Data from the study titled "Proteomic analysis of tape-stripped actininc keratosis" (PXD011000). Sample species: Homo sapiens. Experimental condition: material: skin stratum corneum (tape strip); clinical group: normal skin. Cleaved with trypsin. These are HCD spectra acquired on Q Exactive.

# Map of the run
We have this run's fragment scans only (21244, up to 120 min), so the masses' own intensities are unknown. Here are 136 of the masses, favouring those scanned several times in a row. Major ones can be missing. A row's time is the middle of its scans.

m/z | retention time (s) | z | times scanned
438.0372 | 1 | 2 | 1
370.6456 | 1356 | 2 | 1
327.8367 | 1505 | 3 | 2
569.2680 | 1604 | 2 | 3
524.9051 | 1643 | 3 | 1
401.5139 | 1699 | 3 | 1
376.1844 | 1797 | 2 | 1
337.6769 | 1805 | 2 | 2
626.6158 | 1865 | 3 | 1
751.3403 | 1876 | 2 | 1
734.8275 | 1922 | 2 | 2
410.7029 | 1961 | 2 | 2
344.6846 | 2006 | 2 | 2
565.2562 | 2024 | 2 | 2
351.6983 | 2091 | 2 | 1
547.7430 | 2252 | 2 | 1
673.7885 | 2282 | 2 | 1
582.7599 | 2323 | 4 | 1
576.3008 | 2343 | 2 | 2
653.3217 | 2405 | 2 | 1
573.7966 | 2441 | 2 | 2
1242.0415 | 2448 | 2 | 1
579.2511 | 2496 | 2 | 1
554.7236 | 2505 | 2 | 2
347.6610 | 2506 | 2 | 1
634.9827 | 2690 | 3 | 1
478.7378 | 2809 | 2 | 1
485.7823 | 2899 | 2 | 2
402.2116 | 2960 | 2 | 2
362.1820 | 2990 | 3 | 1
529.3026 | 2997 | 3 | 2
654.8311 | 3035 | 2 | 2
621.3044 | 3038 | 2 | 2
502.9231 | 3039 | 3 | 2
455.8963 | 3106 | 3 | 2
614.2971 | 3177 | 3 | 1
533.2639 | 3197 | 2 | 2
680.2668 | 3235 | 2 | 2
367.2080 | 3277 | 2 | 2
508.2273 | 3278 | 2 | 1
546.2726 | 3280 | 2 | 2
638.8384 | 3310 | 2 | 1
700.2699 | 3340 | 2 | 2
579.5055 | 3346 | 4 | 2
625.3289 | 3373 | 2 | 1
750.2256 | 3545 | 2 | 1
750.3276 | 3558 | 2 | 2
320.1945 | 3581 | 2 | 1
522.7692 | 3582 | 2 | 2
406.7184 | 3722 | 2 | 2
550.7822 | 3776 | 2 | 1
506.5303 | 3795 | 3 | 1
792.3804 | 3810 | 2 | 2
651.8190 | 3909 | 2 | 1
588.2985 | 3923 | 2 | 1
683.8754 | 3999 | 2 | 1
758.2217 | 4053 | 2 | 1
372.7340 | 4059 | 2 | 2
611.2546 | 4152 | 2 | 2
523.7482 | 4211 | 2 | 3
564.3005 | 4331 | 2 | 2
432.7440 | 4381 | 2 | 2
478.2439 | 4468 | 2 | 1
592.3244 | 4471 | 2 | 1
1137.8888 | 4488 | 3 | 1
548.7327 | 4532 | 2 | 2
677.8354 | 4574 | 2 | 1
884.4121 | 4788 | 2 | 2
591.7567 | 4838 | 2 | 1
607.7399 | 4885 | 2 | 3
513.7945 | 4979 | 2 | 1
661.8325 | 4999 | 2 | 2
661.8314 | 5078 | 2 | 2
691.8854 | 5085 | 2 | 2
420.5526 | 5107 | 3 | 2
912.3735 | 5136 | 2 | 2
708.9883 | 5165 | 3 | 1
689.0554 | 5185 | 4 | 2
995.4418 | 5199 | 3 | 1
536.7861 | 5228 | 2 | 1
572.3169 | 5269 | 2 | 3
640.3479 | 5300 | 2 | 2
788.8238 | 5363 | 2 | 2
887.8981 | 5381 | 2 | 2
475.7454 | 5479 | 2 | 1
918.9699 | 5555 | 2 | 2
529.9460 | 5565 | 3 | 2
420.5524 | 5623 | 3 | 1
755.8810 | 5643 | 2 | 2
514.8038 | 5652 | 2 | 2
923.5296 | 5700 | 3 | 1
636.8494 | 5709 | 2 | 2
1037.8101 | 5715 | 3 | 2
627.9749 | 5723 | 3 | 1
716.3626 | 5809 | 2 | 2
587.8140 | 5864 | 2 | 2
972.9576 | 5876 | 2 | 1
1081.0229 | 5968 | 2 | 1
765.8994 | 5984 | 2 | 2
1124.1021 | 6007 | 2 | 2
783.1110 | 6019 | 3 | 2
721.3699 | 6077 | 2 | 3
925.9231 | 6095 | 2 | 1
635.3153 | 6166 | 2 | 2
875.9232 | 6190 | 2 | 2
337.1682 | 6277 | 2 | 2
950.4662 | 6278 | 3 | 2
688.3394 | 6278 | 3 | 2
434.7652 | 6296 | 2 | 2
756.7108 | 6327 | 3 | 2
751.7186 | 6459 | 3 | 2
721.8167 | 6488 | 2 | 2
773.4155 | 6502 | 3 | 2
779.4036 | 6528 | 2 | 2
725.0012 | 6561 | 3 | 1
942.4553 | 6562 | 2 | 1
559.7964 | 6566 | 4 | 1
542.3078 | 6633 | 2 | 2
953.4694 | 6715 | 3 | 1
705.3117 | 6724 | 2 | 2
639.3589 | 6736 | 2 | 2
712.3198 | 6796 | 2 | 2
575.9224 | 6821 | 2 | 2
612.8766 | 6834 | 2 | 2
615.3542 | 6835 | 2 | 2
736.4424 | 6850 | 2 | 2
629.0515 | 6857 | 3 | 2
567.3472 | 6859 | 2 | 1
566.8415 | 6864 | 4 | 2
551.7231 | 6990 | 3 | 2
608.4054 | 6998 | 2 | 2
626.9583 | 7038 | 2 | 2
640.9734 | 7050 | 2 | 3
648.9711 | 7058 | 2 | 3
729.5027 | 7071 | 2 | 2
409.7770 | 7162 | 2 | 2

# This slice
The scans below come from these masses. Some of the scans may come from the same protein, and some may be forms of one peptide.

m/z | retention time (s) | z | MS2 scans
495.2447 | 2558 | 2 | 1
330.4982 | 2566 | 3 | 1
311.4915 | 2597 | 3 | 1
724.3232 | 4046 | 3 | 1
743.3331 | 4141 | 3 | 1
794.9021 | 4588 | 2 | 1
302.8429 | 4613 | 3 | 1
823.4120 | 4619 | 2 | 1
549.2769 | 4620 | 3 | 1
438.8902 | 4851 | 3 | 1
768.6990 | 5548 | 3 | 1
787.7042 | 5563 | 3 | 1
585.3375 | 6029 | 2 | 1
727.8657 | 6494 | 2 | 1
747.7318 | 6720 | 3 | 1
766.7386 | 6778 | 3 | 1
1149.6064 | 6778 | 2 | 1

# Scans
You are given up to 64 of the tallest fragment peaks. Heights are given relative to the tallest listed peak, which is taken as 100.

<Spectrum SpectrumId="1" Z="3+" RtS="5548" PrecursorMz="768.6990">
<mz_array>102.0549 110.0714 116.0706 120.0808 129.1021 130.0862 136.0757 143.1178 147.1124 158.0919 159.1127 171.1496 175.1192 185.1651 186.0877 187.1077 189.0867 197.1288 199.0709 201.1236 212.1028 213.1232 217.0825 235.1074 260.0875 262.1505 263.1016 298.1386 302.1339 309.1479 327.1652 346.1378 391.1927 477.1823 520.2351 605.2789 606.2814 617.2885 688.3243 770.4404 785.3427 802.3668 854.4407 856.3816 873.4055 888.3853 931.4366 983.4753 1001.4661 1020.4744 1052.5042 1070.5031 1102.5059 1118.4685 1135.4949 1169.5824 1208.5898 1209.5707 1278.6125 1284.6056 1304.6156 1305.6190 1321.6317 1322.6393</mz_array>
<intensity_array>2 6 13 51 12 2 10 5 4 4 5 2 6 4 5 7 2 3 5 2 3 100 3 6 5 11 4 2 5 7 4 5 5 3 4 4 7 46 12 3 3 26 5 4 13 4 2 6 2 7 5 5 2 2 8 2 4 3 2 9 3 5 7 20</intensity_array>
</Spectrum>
Hits:
1. KFYQTSVESVDFANAPEESR | 99%
Annotation: [(102.0549, "E immonium"), (120.0808, "F immonium"), (136.0757, "Y immonium"), (158.0919, "y1-NH3"), (159.1127, "int. SV-CO"), (175.1192, "y1"), (186.0877, "int. AN"), (187.1077, "int. SV"), (189.0867, "int. TS"), (199.0709, "int. ES-H2O"), (217.0825, "int. ES"), (235.1074, "int. DF-CO"), (262.1505, "y2"), (263.1016, "int. DF"), (298.1386, "int. APE"), (302.1339, "int. SVD"), (309.1479, "y5++"), (391.1927, "y3"), (520.2351, "y4"), (617.2885, "y5"), (688.3243, "y6"), (785.3427, "y7-NH3"), (802.3668, "y7"), (854.4407, "b7"), (856.3816, "y8-NH3"), (873.4055, "y8"), (983.4753, "b8"), (1020.4744, "y9"), (1052.5042, "b9-H2O"), (1118.4685, "y10-NH3"), (1135.4949, "y10"), (1169.5824, "b10"), (1284.6056, "b11")]

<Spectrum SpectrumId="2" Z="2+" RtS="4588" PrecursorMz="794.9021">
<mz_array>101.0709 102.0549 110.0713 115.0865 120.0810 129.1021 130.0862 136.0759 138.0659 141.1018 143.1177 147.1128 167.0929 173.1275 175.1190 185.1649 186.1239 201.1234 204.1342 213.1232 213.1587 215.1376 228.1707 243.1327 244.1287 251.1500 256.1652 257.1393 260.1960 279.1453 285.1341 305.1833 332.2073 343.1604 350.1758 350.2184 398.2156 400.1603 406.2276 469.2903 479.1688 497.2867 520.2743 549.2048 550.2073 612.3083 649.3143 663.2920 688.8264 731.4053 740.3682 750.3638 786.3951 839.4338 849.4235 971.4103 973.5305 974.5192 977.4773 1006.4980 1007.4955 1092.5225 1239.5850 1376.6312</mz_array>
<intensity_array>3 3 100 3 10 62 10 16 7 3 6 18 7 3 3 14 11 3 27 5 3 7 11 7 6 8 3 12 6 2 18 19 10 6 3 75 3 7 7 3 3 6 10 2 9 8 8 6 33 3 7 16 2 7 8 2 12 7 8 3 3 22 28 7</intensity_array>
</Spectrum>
Hits:
1. VLHFDQVTENTTGK | 99%
Annotation: [(101.0709, "Q immonium"), (102.0549, "E immonium"), (110.0713, "H immonium"), (120.0810, "F immonium"), (129.1021, "y1-H2O"), (130.0862, "y1-NH3"), (147.1128, "y1"), (173.1275, "int. VT-CO"), (185.1649, "a2"), (186.1239, "y2-H2O"), (201.1234, "int. VT"), (204.1342, "y2"), (213.1587, "b2"), (251.1500, "int. LH"), (257.1393, "int. HF-CO"), (285.1341, "int. HF"), (305.1833, "y3"), (332.2073, "b3-H2O"), (343.1604, "int. DQV"), (350.2184, "b3"), (398.2156, "int. LHF"), (400.1603, "int. HFD"), (406.2276, "y4"), (469.2903, "a4"), (497.2867, "b4"), (520.2743, "y5"), (612.3083, "b5"), (649.3143, "y6"), (688.8264, "y12++"), (740.3682, "b6"), (750.3638, "y7"), (786.3951, "precursor-NH3++"), (839.4338, "b7"), (849.4235, "y8"), (977.4773, "y9"), (1092.5225, "y10"), (1239.5850, "y11"), (1376.6312, "y12")]

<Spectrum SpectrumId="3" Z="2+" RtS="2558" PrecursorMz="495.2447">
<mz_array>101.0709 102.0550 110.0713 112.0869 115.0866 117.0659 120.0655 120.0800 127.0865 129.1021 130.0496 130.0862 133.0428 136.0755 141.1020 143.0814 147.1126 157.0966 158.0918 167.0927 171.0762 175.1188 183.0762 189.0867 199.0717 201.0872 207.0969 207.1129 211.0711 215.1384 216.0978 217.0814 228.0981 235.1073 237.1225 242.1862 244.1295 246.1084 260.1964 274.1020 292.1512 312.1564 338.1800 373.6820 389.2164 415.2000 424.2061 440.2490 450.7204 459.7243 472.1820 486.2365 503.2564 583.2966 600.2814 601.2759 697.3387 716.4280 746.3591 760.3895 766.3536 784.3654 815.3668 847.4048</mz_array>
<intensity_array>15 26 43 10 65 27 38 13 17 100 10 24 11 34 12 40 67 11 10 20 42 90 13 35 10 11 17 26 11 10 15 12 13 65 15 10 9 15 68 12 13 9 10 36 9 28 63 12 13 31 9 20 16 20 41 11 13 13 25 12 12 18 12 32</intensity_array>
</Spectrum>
Hits:
1. AATYH(cam)VDR | 90%
Annotation: [(110.0713, "H immonium"), (112.0869, "R-NH3 immonium"), (115.0866, "a2"), (136.0755, "Y immonium"), (143.0814, "b2"), (158.0918, "y1-NH3"), (175.1188, "y1"), (244.1295, "b3"), (292.1512, "y4++"), (373.6820, "y5++"), (389.2164, "y3"), (415.2000, "y6-H2O++"), (424.2061, "y6++"), (450.7204, "y7-H2O++"), (459.7243, "y7++"), (486.2365, "precursor-H2O++"), (583.2966, "y4"), (601.2759, "b5"), (746.3591, "y5"), (815.3668, "b7"), (847.4048, "y6")]

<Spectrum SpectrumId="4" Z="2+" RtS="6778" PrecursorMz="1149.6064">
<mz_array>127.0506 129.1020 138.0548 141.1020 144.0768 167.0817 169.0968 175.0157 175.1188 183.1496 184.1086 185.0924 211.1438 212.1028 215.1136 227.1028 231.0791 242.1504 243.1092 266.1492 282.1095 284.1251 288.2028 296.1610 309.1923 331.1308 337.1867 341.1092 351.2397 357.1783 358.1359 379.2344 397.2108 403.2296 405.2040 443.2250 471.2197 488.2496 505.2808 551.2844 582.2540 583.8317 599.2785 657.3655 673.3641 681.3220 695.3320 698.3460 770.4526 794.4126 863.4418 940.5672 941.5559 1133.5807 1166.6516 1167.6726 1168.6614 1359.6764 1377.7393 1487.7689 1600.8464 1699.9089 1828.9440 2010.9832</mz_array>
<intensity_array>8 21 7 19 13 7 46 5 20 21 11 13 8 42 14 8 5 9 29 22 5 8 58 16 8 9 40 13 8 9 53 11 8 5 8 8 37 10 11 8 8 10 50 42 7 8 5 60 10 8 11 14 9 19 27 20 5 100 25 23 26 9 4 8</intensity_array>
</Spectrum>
Hits:
1. (cam)-NADLQVLKPEPELVYEDLR | 65%
Annotation: [(144.0768, "a1"), (175.1188, "y1"), (215.1136, "a2"), (227.1028, "int. PE"), (242.1504, "int. LQ"), (243.1092, "b2"), (288.2028, "y2"), (341.1092, "b3-NH3"), (357.1783, "int. DLQ"), (358.1359, "b3"), (403.2296, "y3"), (443.2250, "a4"), (471.2197, "b4"), (582.2540, "b5-NH3"), (599.2785, "b5"), (681.3220, "b6-NH3"), (695.3320, "y5"), (698.3460, "b6"), (1133.5807, "y9"), (1359.6764, "y11"), (1487.7689, "y12"), (1600.8464, "y13"), (1699.9089, "y14"), (2010.9832, "b17")]

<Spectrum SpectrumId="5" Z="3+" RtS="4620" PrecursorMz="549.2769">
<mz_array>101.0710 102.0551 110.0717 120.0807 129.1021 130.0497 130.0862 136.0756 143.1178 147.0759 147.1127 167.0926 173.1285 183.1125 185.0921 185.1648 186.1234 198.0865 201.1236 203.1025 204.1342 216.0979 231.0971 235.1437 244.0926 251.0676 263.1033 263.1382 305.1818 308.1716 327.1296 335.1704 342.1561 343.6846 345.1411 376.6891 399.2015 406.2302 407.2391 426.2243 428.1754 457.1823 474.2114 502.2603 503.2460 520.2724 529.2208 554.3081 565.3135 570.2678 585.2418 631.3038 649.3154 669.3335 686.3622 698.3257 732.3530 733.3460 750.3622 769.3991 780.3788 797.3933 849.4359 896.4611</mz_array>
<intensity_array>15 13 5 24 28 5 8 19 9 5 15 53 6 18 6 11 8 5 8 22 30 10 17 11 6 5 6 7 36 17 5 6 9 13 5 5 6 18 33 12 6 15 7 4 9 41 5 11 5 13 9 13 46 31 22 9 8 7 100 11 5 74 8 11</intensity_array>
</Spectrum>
Compared with scan 2, the neutral mass is about 57.02 Da heavier. Recurring here: that scan's y1, y2, y3, y4, y5, y6, y7 and y8. Moved by the same mass: that scan's b3 to 407.2391, b4 to 554.3081, b5 to 669.3335, b6 to 797.3933, b7 to 896.4611.
Hits:
1. (cam)-VLHFDQVTENTTGK | 50%
2. VLH(cam)FDQVTENTTGK | 20%
Positional isomers that this scan does not fully resolve.
Annotation under the best match: [(101.0710, "Q immonium"), (102.0551, "E immonium"), (110.0717, "H immonium"), (120.0807, "F immonium"), (129.1021, "a1"), (130.0862, "y1-NH3"), (147.1127, "y1"), (173.1285, "int. VT-CO"), (183.1125, "int. VT-H2O"), (185.0921, "int. TT-H2O"), (186.1234, "y2-H2O"), (198.0865, "int. NT-H2O"), (201.1236, "int. VT"), (203.1025, "int. TT"), (204.1342, "y2"), (216.0979, "int. NT"), (231.0971, "int. TE"), (244.0926, "int. DQ"), (263.1033, "int. FD"), (305.1818, "y3"), (327.1296, "int. TEN-H2O"), (335.1704, "b5++"), (345.1411, "int. TEN"), (399.2015, "b6++"), (406.2302, "y4"), (407.2391, "b3"), (502.2603, "y5-H2O"), (503.2460, "y5-NH3"), (520.2724, "y5"), (554.3081, "b4"), (631.3038, "y6-H2O"), (649.3154, "y6"), (669.3335, "b5"), (732.3530, "y7-H2O"), (750.3622, "y7"), (769.3991, "a6"), (797.3933, "b6"), (849.4359, "y8"), (896.4611, "b7")]

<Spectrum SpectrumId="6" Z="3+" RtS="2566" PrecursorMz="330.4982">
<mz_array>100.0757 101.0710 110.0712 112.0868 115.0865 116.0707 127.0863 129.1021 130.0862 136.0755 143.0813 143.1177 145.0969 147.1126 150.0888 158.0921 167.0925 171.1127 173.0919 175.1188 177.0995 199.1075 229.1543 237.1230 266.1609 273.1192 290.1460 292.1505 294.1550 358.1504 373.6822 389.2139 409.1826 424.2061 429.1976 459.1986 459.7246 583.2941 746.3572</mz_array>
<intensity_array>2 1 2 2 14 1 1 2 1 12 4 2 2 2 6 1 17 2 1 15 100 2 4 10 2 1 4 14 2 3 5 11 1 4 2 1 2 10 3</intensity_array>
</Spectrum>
Same neutral mass as scan 3, at another charge and at about the same time. Shared peaks include that scan's y1, y3, y4, y4++, y5, y5++, y6++ and y7++.
Hits:
1. AATYH(cam)VDR | 90%
Annotation: [(110.0712, "H immonium"), (112.0868, "R-NH3 immonium"), (115.0865, "a2"), (136.0755, "Y immonium"), (143.0813, "b2"), (158.0921, "y1-NH3"), (175.1188, "y1"), (273.1192, "y2-NH3"), (290.1460, "y2"), (292.1505, "y4++"), (373.6822, "y5++"), (389.2139, "y3"), (409.1826, "int. H(cam)VD"), (424.2061, "y6++"), (459.1986, "int. TYH(cam)"), (459.7246, "y7++"), (583.2941, "y4"), (746.3572, "y5")]

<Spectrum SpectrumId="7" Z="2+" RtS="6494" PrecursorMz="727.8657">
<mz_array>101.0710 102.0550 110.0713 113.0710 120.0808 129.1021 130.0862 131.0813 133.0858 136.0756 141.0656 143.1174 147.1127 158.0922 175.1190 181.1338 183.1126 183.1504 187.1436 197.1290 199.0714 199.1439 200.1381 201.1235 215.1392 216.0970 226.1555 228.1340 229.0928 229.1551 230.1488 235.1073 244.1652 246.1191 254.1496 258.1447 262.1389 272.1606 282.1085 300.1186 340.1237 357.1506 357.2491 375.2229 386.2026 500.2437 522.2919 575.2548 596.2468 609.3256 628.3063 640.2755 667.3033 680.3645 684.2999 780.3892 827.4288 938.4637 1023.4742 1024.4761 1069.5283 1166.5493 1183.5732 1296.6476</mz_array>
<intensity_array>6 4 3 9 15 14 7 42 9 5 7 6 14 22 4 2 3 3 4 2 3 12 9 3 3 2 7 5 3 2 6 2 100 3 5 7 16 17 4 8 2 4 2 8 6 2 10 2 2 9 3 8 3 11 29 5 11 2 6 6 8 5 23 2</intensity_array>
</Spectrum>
Hits:
1. (cam)-TLNNQFASFIDK | 85%
Annotation: [(101.0710, "Q immonium"), (120.0808, "F immonium"), (129.1021, "y1-H2O"), (130.0862, "y1-NH3"), (131.0813, "a1"), (147.1127, "y1"), (200.1381, "int. LN-CO"), (228.1340, "int. LN"), (229.0928, "int. NN"), (235.1073, "int. SF"), (244.1652, "a2"), (254.1496, "b2-H2O"), (262.1389, "y2"), (272.1606, "b2"), (357.1506, "int. NNQ"), (375.2229, "y3"), (386.2026, "b3"), (500.2437, "b4"), (522.2919, "y4"), (609.3256, "y5"), (628.3063, "b5"), (680.3645, "y6"), (827.4288, "y7"), (938.4637, "y8-NH3"), (1069.5283, "y9"), (1166.5493, "y10-NH3"), (1183.5732, "y10"), (1296.6476, "y11")]

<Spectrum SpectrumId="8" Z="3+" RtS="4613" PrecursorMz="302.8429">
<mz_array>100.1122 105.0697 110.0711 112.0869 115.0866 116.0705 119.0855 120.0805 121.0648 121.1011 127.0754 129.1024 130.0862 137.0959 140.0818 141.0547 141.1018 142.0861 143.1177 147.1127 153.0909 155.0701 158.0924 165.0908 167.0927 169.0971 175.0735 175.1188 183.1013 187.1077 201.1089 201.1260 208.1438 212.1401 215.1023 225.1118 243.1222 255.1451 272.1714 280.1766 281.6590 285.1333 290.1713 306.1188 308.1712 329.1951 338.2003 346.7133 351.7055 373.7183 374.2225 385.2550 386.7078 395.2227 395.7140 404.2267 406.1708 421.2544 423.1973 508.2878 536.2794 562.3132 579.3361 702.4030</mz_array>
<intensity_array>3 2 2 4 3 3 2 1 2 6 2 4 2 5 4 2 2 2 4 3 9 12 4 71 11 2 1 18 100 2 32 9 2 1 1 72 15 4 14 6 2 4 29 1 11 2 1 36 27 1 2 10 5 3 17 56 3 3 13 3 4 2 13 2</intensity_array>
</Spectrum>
Hits:
1. VDLH(cam)LPR | 90%
Annotation: [(110.0711, "H immonium"), (112.0869, "R-NH3 immonium"), (158.0924, "y1-NH3"), (175.1188, "y1"), (187.1077, "a2"), (215.1023, "b2"), (255.1451, "y2-NH3"), (272.1714, "y2"), (281.6590, "y4-NH3++"), (290.1713, "y4++"), (338.2003, "y5-NH3++"), (346.7133, "y5++"), (385.2550, "y3"), (395.2227, "y6-H2O++"), (395.7140, "y6-NH3++"), (404.2267, "y6++"), (421.2544, "int. LH(cam)L"), (423.1973, "int. DLH(cam)"), (536.2794, "int. DLH(cam)L"), (562.3132, "y4-NH3"), (579.3361, "y4")]

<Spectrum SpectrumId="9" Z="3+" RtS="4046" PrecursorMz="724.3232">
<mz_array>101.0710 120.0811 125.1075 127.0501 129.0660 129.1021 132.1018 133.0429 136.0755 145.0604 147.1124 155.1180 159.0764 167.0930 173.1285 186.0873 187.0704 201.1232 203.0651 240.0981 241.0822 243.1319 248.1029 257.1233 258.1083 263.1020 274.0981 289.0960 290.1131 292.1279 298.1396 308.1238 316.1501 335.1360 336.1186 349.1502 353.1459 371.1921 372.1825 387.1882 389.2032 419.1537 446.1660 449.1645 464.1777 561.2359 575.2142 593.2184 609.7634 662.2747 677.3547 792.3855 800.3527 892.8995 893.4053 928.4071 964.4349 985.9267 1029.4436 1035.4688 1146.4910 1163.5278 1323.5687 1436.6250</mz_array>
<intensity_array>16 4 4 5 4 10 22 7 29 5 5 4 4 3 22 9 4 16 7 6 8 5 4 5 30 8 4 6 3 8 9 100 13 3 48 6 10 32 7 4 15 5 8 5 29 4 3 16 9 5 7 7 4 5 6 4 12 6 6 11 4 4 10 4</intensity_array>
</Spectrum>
Hits:
1. LSDAGQYLC(cam)QAGDDSNSNKK | 90%
Annotation: [(101.0710, "Q immonium"), (129.1021, "y1-H2O"), (133.0429, "C(cam) immonium"), (136.0755, "Y immonium"), (147.1124, "y1"), (173.1285, "a2"), (201.1232, "b2"), (257.1233, "int. AGQ"), (298.1396, "b3-H2O"), (316.1501, "b3"), (349.1502, "int. GQY"), (387.1882, "b4"), (662.2747, "y12++"), (677.3547, "y6"), (792.3855, "y7"), (800.3527, "y14++"), (892.8995, "y16++"), (893.4053, "y16++ 13C"), (928.4071, "y17++"), (964.4349, "y9"), (985.9267, "y18++"), (1029.4436, "y19++"), (1035.4688, "y10"), (1146.4910, "y11-NH3"), (1163.5278, "y11"), (1323.5687, "y12"), (1436.6250, "y13")]

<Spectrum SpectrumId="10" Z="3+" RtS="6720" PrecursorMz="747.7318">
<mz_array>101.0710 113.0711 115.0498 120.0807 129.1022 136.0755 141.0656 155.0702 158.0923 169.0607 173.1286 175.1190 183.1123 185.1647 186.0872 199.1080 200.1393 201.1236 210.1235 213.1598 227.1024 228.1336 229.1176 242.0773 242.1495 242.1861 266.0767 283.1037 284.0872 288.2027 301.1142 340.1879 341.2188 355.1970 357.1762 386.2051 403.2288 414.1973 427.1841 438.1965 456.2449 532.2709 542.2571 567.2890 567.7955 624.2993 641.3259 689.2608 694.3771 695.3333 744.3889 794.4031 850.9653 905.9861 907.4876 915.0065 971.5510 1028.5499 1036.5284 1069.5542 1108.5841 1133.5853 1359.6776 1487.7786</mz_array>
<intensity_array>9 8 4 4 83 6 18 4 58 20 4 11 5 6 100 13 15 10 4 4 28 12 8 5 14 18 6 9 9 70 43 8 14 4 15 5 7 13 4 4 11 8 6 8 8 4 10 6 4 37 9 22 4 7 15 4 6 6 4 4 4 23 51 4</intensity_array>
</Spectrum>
Hits:
1. NADLQVLKPEPELVYEDLR | 99%
Annotation: [(101.0710, "Q immonium"), (136.0755, "Y immonium"), (158.0923, "a2"), (169.0607, "b2-NH3"), (175.1190, "y1"), (185.1647, "int. VL-CO"), (186.0872, "b2"), (199.1080, "int. PE-CO"), (200.1393, "int. QV-CO"), (201.1236, "int. DL-CO"), (213.1598, "int. VL"), (227.1024, "int. PE"), (228.1336, "int. QV"), (229.1176, "int. DL"), (242.1495, "int. LQ"), (242.1861, "int. LK"), (283.1037, "b3-H2O"), (284.0872, "b3-NH3"), (288.2027, "y2"), (301.1142, "b3"), (340.1879, "int. PEL"), (341.2188, "int. LQV"), (355.1970, "int. KPE"), (357.1762, "int. DLQ"), (386.2051, "y3-NH3"), (403.2288, "y3"), (414.1973, "b4"), (456.2449, "int. DLQV"), (532.2709, "y4"), (542.2571, "b5"), (567.2890, "y9++"), (567.7955, "y9++ 13C"), (624.2993, "b6-NH3"), (641.3259, "b6"), (695.3333, "y5"), (744.3889, "y12++"), (794.4031, "y6"), (905.9861, "y15-NH3++"), (907.4876, "y7"), (1028.5499, "y17++"), (1036.5284, "y8"), (1133.5853, "y9"), (1359.6776, "y11"), (1487.7786, "y12")]

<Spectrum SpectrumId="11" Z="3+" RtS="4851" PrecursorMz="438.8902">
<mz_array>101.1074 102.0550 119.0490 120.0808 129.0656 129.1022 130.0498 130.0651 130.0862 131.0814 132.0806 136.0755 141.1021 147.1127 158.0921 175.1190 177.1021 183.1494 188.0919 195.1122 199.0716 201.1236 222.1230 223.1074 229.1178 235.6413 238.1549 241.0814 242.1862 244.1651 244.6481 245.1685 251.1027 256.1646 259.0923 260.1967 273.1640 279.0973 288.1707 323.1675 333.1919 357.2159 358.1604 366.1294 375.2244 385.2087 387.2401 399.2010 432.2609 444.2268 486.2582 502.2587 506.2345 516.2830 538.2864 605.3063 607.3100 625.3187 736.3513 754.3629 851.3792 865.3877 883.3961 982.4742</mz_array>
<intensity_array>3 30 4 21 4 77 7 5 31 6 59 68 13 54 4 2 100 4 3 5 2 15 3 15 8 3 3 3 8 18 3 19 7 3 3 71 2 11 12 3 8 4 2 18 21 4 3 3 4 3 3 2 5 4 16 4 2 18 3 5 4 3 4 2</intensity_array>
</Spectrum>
Hits:
1. (cam)-FKVEESYDLK | 75%
Annotation: [(101.1074, "K immonium"), (102.0550, "E immonium"), (120.0808, "F immonium"), (129.1022, "y1-H2O"), (130.0862, "y1-NH3"), (136.0755, "Y immonium"), (147.1127, "y1"), (158.0921, "b2-H2O++"), (177.1021, "a1"), (201.1236, "int. VE-CO"), (223.1074, "int. SY-CO"), (229.1178, "int. VE"), (241.0814, "int. EE-H2O"), (242.1862, "y2-H2O"), (251.1027, "int. SY"), (259.0923, "int. EE"), (260.1967, "y2"), (279.0973, "int. YD"), (333.1919, "b2"), (357.2159, "y3-H2O"), (358.1604, "int. VEE"), (366.1294, "int. SYD"), (375.2244, "y3"), (432.2609, "b3"), (486.2582, "int. KVEE"), (538.2864, "y4"), (607.3100, "y5-H2O"), (625.3187, "y5"), (736.3513, "y6-H2O"), (754.3629, "y6"), (865.3877, "y7-H2O"), (883.3961, "y7"), (982.4742, "y8")]

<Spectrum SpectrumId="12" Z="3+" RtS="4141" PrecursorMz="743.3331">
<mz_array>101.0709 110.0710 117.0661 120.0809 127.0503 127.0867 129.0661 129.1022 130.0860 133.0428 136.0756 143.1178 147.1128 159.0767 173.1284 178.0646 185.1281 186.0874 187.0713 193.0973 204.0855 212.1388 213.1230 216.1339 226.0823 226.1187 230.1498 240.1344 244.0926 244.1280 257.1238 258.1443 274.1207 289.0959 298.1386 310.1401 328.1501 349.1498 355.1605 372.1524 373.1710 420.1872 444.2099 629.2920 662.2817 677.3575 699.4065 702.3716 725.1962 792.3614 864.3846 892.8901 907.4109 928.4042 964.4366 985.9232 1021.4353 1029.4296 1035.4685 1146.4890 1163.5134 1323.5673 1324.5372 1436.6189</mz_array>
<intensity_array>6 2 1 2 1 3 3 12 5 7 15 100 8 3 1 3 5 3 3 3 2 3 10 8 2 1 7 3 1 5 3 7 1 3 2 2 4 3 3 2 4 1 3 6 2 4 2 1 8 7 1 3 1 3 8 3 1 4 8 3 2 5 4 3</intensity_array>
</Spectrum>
Against scan 9, this peptide measures about 57.03 Da heavier. Recurring here: that scan's y10, y11, y12, y12++, y16++, y17++, y18++ and y19++. Shifted by that mass: that scan's b3 to 373.1710, b4 to 444.2099.
Hits:
1. (cam)-LSDAGQYLC(cam)QAGDDSNSNKK | 85%
Annotation: [(101.0709, "Q immonium"), (129.0661, "int. AG"), (129.1022, "y1-H2O"), (130.0860, "y1-NH3"), (133.0428, "C(cam) immonium"), (136.0756, "Y immonium"), (143.1178, "a1"), (147.1128, "y1"), (159.0767, "int. DA-CO"), (186.0874, "int. GQ"), (187.0713, "int. DA"), (230.1498, "a2"), (240.1344, "b2-H2O"), (244.0926, "int. DAG"), (257.1238, "int. AGQ"), (258.1443, "b2"), (274.1207, "int. LC(cam)"), (289.0959, "int. C(cam)Q"), (349.1498, "int. GQY"), (355.1605, "b3-H2O"), (372.1524, "int. DAGQ"), (373.1710, "b3"), (420.1872, "int. AGQY"), (444.2099, "b4"), (629.2920, "b6"), (662.2817, "y12++"), (677.3575, "y6"), (792.3614, "b7"), (864.3846, "y15++"), (892.8901, "y16++"), (907.4109, "y8"), (928.4042, "y17++"), (964.4366, "y9"), (985.9232, "y18++"), (1029.4296, "y19++"), (1035.4685, "y10"), (1146.4890, "y11-NH3"), (1163.5134, "y11"), (1323.5673, "y12"), (1436.6189, "b13")]

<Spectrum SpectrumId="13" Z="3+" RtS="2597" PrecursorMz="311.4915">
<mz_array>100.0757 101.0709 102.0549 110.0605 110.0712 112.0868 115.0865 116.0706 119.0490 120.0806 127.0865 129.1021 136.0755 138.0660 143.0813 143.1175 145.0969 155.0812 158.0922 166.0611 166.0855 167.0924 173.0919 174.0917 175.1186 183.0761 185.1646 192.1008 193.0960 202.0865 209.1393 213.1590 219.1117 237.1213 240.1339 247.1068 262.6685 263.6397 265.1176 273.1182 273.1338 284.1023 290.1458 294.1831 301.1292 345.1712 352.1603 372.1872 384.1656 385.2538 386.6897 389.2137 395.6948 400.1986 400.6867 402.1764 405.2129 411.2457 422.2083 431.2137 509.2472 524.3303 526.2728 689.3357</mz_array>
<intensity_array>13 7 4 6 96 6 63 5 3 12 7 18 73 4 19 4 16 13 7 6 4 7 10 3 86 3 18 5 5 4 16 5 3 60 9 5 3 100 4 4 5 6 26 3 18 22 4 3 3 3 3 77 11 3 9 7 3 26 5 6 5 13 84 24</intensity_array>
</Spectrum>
Relative to scan 6, the neutral mass is about 57.02 Da lighter. Recurring here: that scan's b2, y1, y2 and y3. Moved by the same mass, divided by the ion's charge: scan 6's y4 to 526.2728, y4++ to 263.6397, y5 to 689.3357, y5++ to 345.1712, y6++ to 395.6948.
Hits:
1. AATYHVDR | 99%
Annotation: [(110.0712, "H immonium"), (112.0868, "R-NH3 immonium"), (115.0865, "a2"), (136.0755, "Y immonium"), (143.0813, "b2"), (145.0969, "int. AT-CO"), (155.0812, "int. AT-H2O"), (158.0922, "y1-NH3"), (173.0919, "int. AT"), (175.1186, "y1"), (237.1213, "int. TY-CO"), (247.1068, "int. TY-H2O"), (263.6397, "y4++"), (265.1176, "int. TY"), (273.1182, "y2-NH3"), (273.1338, "int. YH-CO"), (290.1458, "y2"), (301.1292, "int. YH"), (345.1712, "y5++"), (352.1603, "int. HVD"), (372.1872, "y3-NH3"), (384.1656, "int. TYH-H2O"), (386.6897, "y6-H2O++"), (389.2137, "y3"), (395.6948, "y6++"), (400.1986, "int. YHV"), (402.1764, "int. TYH"), (422.2083, "y7-H2O++"), (431.2137, "y7++"), (509.2472, "y4-NH3"), (526.2728, "y4"), (689.3357, "y5")]

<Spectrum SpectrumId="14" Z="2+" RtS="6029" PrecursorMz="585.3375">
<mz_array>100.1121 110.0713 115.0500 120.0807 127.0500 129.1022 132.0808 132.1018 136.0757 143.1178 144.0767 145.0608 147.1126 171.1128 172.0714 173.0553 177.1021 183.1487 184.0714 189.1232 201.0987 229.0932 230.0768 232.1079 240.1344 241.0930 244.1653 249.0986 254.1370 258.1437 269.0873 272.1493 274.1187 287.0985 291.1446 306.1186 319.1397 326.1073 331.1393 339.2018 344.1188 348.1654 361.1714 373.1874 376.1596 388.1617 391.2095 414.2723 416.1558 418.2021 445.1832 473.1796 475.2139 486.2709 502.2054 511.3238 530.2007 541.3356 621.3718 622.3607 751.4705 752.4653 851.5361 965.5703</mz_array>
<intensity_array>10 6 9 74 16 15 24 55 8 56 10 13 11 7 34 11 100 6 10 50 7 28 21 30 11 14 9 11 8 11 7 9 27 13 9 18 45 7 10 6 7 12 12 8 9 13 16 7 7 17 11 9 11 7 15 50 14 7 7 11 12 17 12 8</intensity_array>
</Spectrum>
Hits:
1. (cam)-FNVIQPGPIK | 85%
Annotation: [(120.0807, "F immonium"), (129.1022, "y1-H2O"), (147.1126, "y1"), (177.1021, "a1"), (291.1446, "a2"), (319.1397, "b2"), (339.2018, "int. IQP"), (414.2723, "y4"), (418.2021, "b3"), (511.3238, "y5"), (622.3607, "y6-NH3"), (752.4653, "y7"), (851.5361, "y8"), (965.5703, "y9")]

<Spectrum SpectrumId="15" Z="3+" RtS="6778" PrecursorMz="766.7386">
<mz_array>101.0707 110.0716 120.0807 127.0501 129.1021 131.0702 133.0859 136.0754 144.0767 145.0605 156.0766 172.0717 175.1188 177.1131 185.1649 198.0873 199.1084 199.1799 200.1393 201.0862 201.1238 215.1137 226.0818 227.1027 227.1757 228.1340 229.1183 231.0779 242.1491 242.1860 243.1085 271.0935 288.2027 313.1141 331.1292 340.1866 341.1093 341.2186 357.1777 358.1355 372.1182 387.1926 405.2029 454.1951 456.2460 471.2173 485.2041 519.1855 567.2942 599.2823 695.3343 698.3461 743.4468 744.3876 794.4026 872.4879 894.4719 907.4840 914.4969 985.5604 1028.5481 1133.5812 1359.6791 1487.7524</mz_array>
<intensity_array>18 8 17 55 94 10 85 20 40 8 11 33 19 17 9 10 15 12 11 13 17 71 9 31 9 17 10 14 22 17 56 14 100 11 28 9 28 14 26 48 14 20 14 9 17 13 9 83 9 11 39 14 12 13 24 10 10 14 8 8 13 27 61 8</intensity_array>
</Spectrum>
Against scan 10, the neutral mass is about 57.02 Da heavier. The peaks in common include that scan's y5, y6, y7, y9, y9++, y11, y12++ and y17++. Shifted by that mass: scan 10's b2 to 243.1085, b3 to 358.1355, b4 to 471.2173, b5 to 599.2823, b6 to 698.3461.
Hits:
1. (cam)-NADLQVLKPEPELVYEDLR | 80%
Annotation: [(101.0707, "Q immonium"), (136.0754, "Y immonium"), (144.0767, "a1"), (172.0717, "b1"), (175.1188, "y1"), (199.1084, "int. PE-CO"), (200.1393, "int. QV-CO"), (201.1238, "int. DL-CO"), (215.1137, "a2"), (226.0818, "b2-NH3"), (227.1027, "int. PE"), (228.1340, "int. QV"), (229.1183, "int. DL"), (242.1491, "int. LQ"), (242.1860, "int. LK"), (243.1085, "b2"), (288.2027, "y2"), (340.1866, "int. PEL"), (341.1093, "b3-NH3"), (341.2186, "int. LQV"), (357.1777, "int. DLQ"), (358.1355, "b3"), (454.1951, "b4-NH3"), (456.2460, "int. DLQV"), (471.2173, "b4"), (567.2942, "y9++"), (599.2823, "b5"), (695.3343, "y5"), (698.3461, "b6"), (744.3876, "y12++"), (794.4026, "y6"), (907.4840, "y7"), (914.4969, "y15++"), (1028.5481, "y17++"), (1133.5812, "y9"), (1359.6791, "y11")]

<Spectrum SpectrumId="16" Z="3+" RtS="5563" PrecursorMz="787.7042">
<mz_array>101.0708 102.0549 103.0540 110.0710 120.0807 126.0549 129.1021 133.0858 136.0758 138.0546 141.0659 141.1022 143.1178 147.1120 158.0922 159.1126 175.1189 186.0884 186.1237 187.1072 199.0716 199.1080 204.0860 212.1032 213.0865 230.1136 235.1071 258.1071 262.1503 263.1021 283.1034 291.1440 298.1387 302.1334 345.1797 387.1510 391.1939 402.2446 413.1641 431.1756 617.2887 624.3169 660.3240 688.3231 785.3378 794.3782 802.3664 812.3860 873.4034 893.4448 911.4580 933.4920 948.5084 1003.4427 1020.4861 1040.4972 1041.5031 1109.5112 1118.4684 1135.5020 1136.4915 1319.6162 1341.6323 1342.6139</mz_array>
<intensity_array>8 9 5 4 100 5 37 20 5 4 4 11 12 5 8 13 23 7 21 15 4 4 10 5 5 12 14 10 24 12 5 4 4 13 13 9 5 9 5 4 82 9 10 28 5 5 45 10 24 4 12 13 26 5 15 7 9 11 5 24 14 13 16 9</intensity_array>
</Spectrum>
Relative to scan 1, the neutral mass is about 57.02 Da heavier. The peaks in common include that scan's y2, y3, y5, y6, y7, y8, y9 and y10. Moved by the same mass: that scan's b7 to 911.4580, b8 to 1040.4972, b11 to 1341.6323.
Hits:
1. (cam)-KFYQTSVESVDFANAPEESR | 70%
Annotation: [(101.0708, "Q immonium"), (102.0549, "E immonium"), (120.0807, "F immonium"), (136.0758, "Y immonium"), (158.0922, "y1-NH3"), (159.1126, "int. SV-CO"), (175.1189, "y1"), (186.0884, "int. AN"), (186.1237, "b1"), (187.1072, "int. SV"), (212.1032, "int. QT-H2O"), (230.1136, "int. QT"), (235.1071, "int. DF-CO"), (262.1503, "y2"), (263.1021, "int. DF"), (298.1387, "int. APE"), (302.1334, "int. SVD"), (391.1939, "y3"), (431.1756, "int. ESVD"), (617.2887, "y5"), (624.3169, "b4"), (688.3231, "y6"), (785.3378, "y7-NH3"), (794.3782, "b6-H2O"), (802.3664, "y7"), (812.3860, "b6"), (873.4034, "y8"), (893.4448, "b7-H2O"), (911.4580, "b7"), (1003.4427, "y9-NH3"), (1020.4861, "y9"), (1040.4972, "b8"), (1041.5031, "b8 13C"), (1109.5112, "b9-H2O"), (1118.4684, "y10-NH3"), (1135.5020, "y10"), (1341.6323, "b11")]

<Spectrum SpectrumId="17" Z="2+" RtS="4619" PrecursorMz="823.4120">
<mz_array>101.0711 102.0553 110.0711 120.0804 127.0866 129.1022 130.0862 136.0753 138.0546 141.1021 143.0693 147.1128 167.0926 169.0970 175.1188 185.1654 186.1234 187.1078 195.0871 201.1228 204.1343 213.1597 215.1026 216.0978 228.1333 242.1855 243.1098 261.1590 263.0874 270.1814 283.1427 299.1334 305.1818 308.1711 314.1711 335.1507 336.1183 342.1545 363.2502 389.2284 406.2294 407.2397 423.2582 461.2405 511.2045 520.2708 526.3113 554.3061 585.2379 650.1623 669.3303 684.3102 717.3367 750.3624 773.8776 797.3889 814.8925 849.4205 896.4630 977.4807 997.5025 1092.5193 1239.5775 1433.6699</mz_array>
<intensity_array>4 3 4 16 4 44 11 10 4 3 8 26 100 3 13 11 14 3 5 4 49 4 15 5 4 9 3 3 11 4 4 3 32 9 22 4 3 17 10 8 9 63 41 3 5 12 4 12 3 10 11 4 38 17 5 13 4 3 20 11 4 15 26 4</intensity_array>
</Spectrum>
Against scan 2, the neutral mass is about 57.02 Da heavier. Shared peaks include scan 2's y3, y4, y5, y7, y8, y9, y10 and y11. Moved by the same mass: scan 2's b3 to 407.2397, b4 to 554.3061, b5 to 669.3303, b6 to 797.3889, b7 to 896.4630.
Hits:
1. VLH(cam)FDQVTENTTGK | 90%
Annotation: [(101.0711, "Q immonium"), (102.0553, "E immonium"), (110.0711, "H immonium"), (120.0804, "F immonium"), (129.1022, "y1-H2O"), (130.0862, "y1-NH3"), (147.1128, "y1"), (185.1654, "a2"), (186.1234, "y2-H2O"), (187.1078, "y2-NH3"), (201.1228, "int. VT"), (204.1343, "y2"), (213.1597, "b2"), (216.0978, "int. NT"), (228.1333, "int. QV"), (305.1818, "y3"), (308.1711, "int. LH(cam)"), (342.1545, "int. H(cam)F"), (389.2284, "b3-H2O"), (406.2294, "y4"), (407.2397, "b3"), (520.2708, "y5"), (526.3113, "a4"), (554.3061, "b4"), (585.2379, "int. H(cam)FDQ"), (669.3303, "b5"), (717.3367, "y12++"), (750.3624, "y7"), (773.8776, "y13++"), (797.3889, "b6"), (814.8925, "precursor-NH3++"), (849.4205, "y8"), (896.4630, "b7"), (977.4807, "y9"), (997.5025, "b8"), (1092.5193, "y10"), (1239.5775, "y11"), (1433.6699, "y12")]

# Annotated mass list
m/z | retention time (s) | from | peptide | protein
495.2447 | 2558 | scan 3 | AATYH(cam)VDR | SERPINB3 (or a close relative)
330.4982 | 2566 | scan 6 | AATYH(cam)VDR | SERPINB3 (or a close relative)
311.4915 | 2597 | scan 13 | AATYHVDR | SERPINB3 (or a close relative)
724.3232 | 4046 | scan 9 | LSDAGQYLC(cam)QAGDDSNSNKK | PIGR
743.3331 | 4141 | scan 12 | (cam)-LSDAGQYLC(cam)QAGDDSNSNKK | PIGR
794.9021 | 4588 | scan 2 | VLHFDQVTENTTGK | SERPINB3
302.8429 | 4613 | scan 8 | VDLH(cam)LPR | SERPINB3 (or a close relative)
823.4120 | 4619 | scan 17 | VLH(cam)FDQVTENTTGK | SERPINB3
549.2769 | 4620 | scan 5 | (cam)-VLHFDQVTENTTGK (uncertain) | SERPINB3, if the peptide is right
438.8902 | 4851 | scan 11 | (cam)-FKVEESYDLK (uncertain) | SERPINB3, if the peptide is right
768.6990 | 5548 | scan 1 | KFYQTSVESVDFANAPEESR | SERPINB3
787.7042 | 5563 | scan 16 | (cam)-KFYQTSVESVDFANAPEESR (uncertain) | SERPINB3, if the peptide is right
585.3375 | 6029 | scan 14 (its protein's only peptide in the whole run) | (cam)-FNVIQPGPIK | DECR1 (rests on one peptide)
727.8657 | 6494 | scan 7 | (cam)-TLNNQFASFIDK | KRT78 (or a close relative)
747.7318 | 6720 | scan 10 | NADLQVLKPEPELVYEDLR | PIGR
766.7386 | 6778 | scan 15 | (cam)-NADLQVLKPEPELVYEDLR (uncertain) | PIGR, if the peptide is right
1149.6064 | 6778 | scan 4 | (cam)-NADLQVLKPEPELVYEDLR (uncertain) | PIGR, if the peptide is right

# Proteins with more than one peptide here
- Scans 1, 2, 3, 6, 8, 13 and 17: 4 peptides of Serpin B3 (SERPINB3, P29508). These scans cover residues 56-77, 125-144 and 280-286 of its 390 residues. 2 of the peptides could also come from a close relative. Scans 5, 11 and 16 may belong here too.
- Scans 9, 10 and 12: 2 peptides of Polymeric immunoglobulin receptor (PIGR, P01833). These scans cover residues 212-250 of its 764 residues. Scans 4 and 15 may belong here too.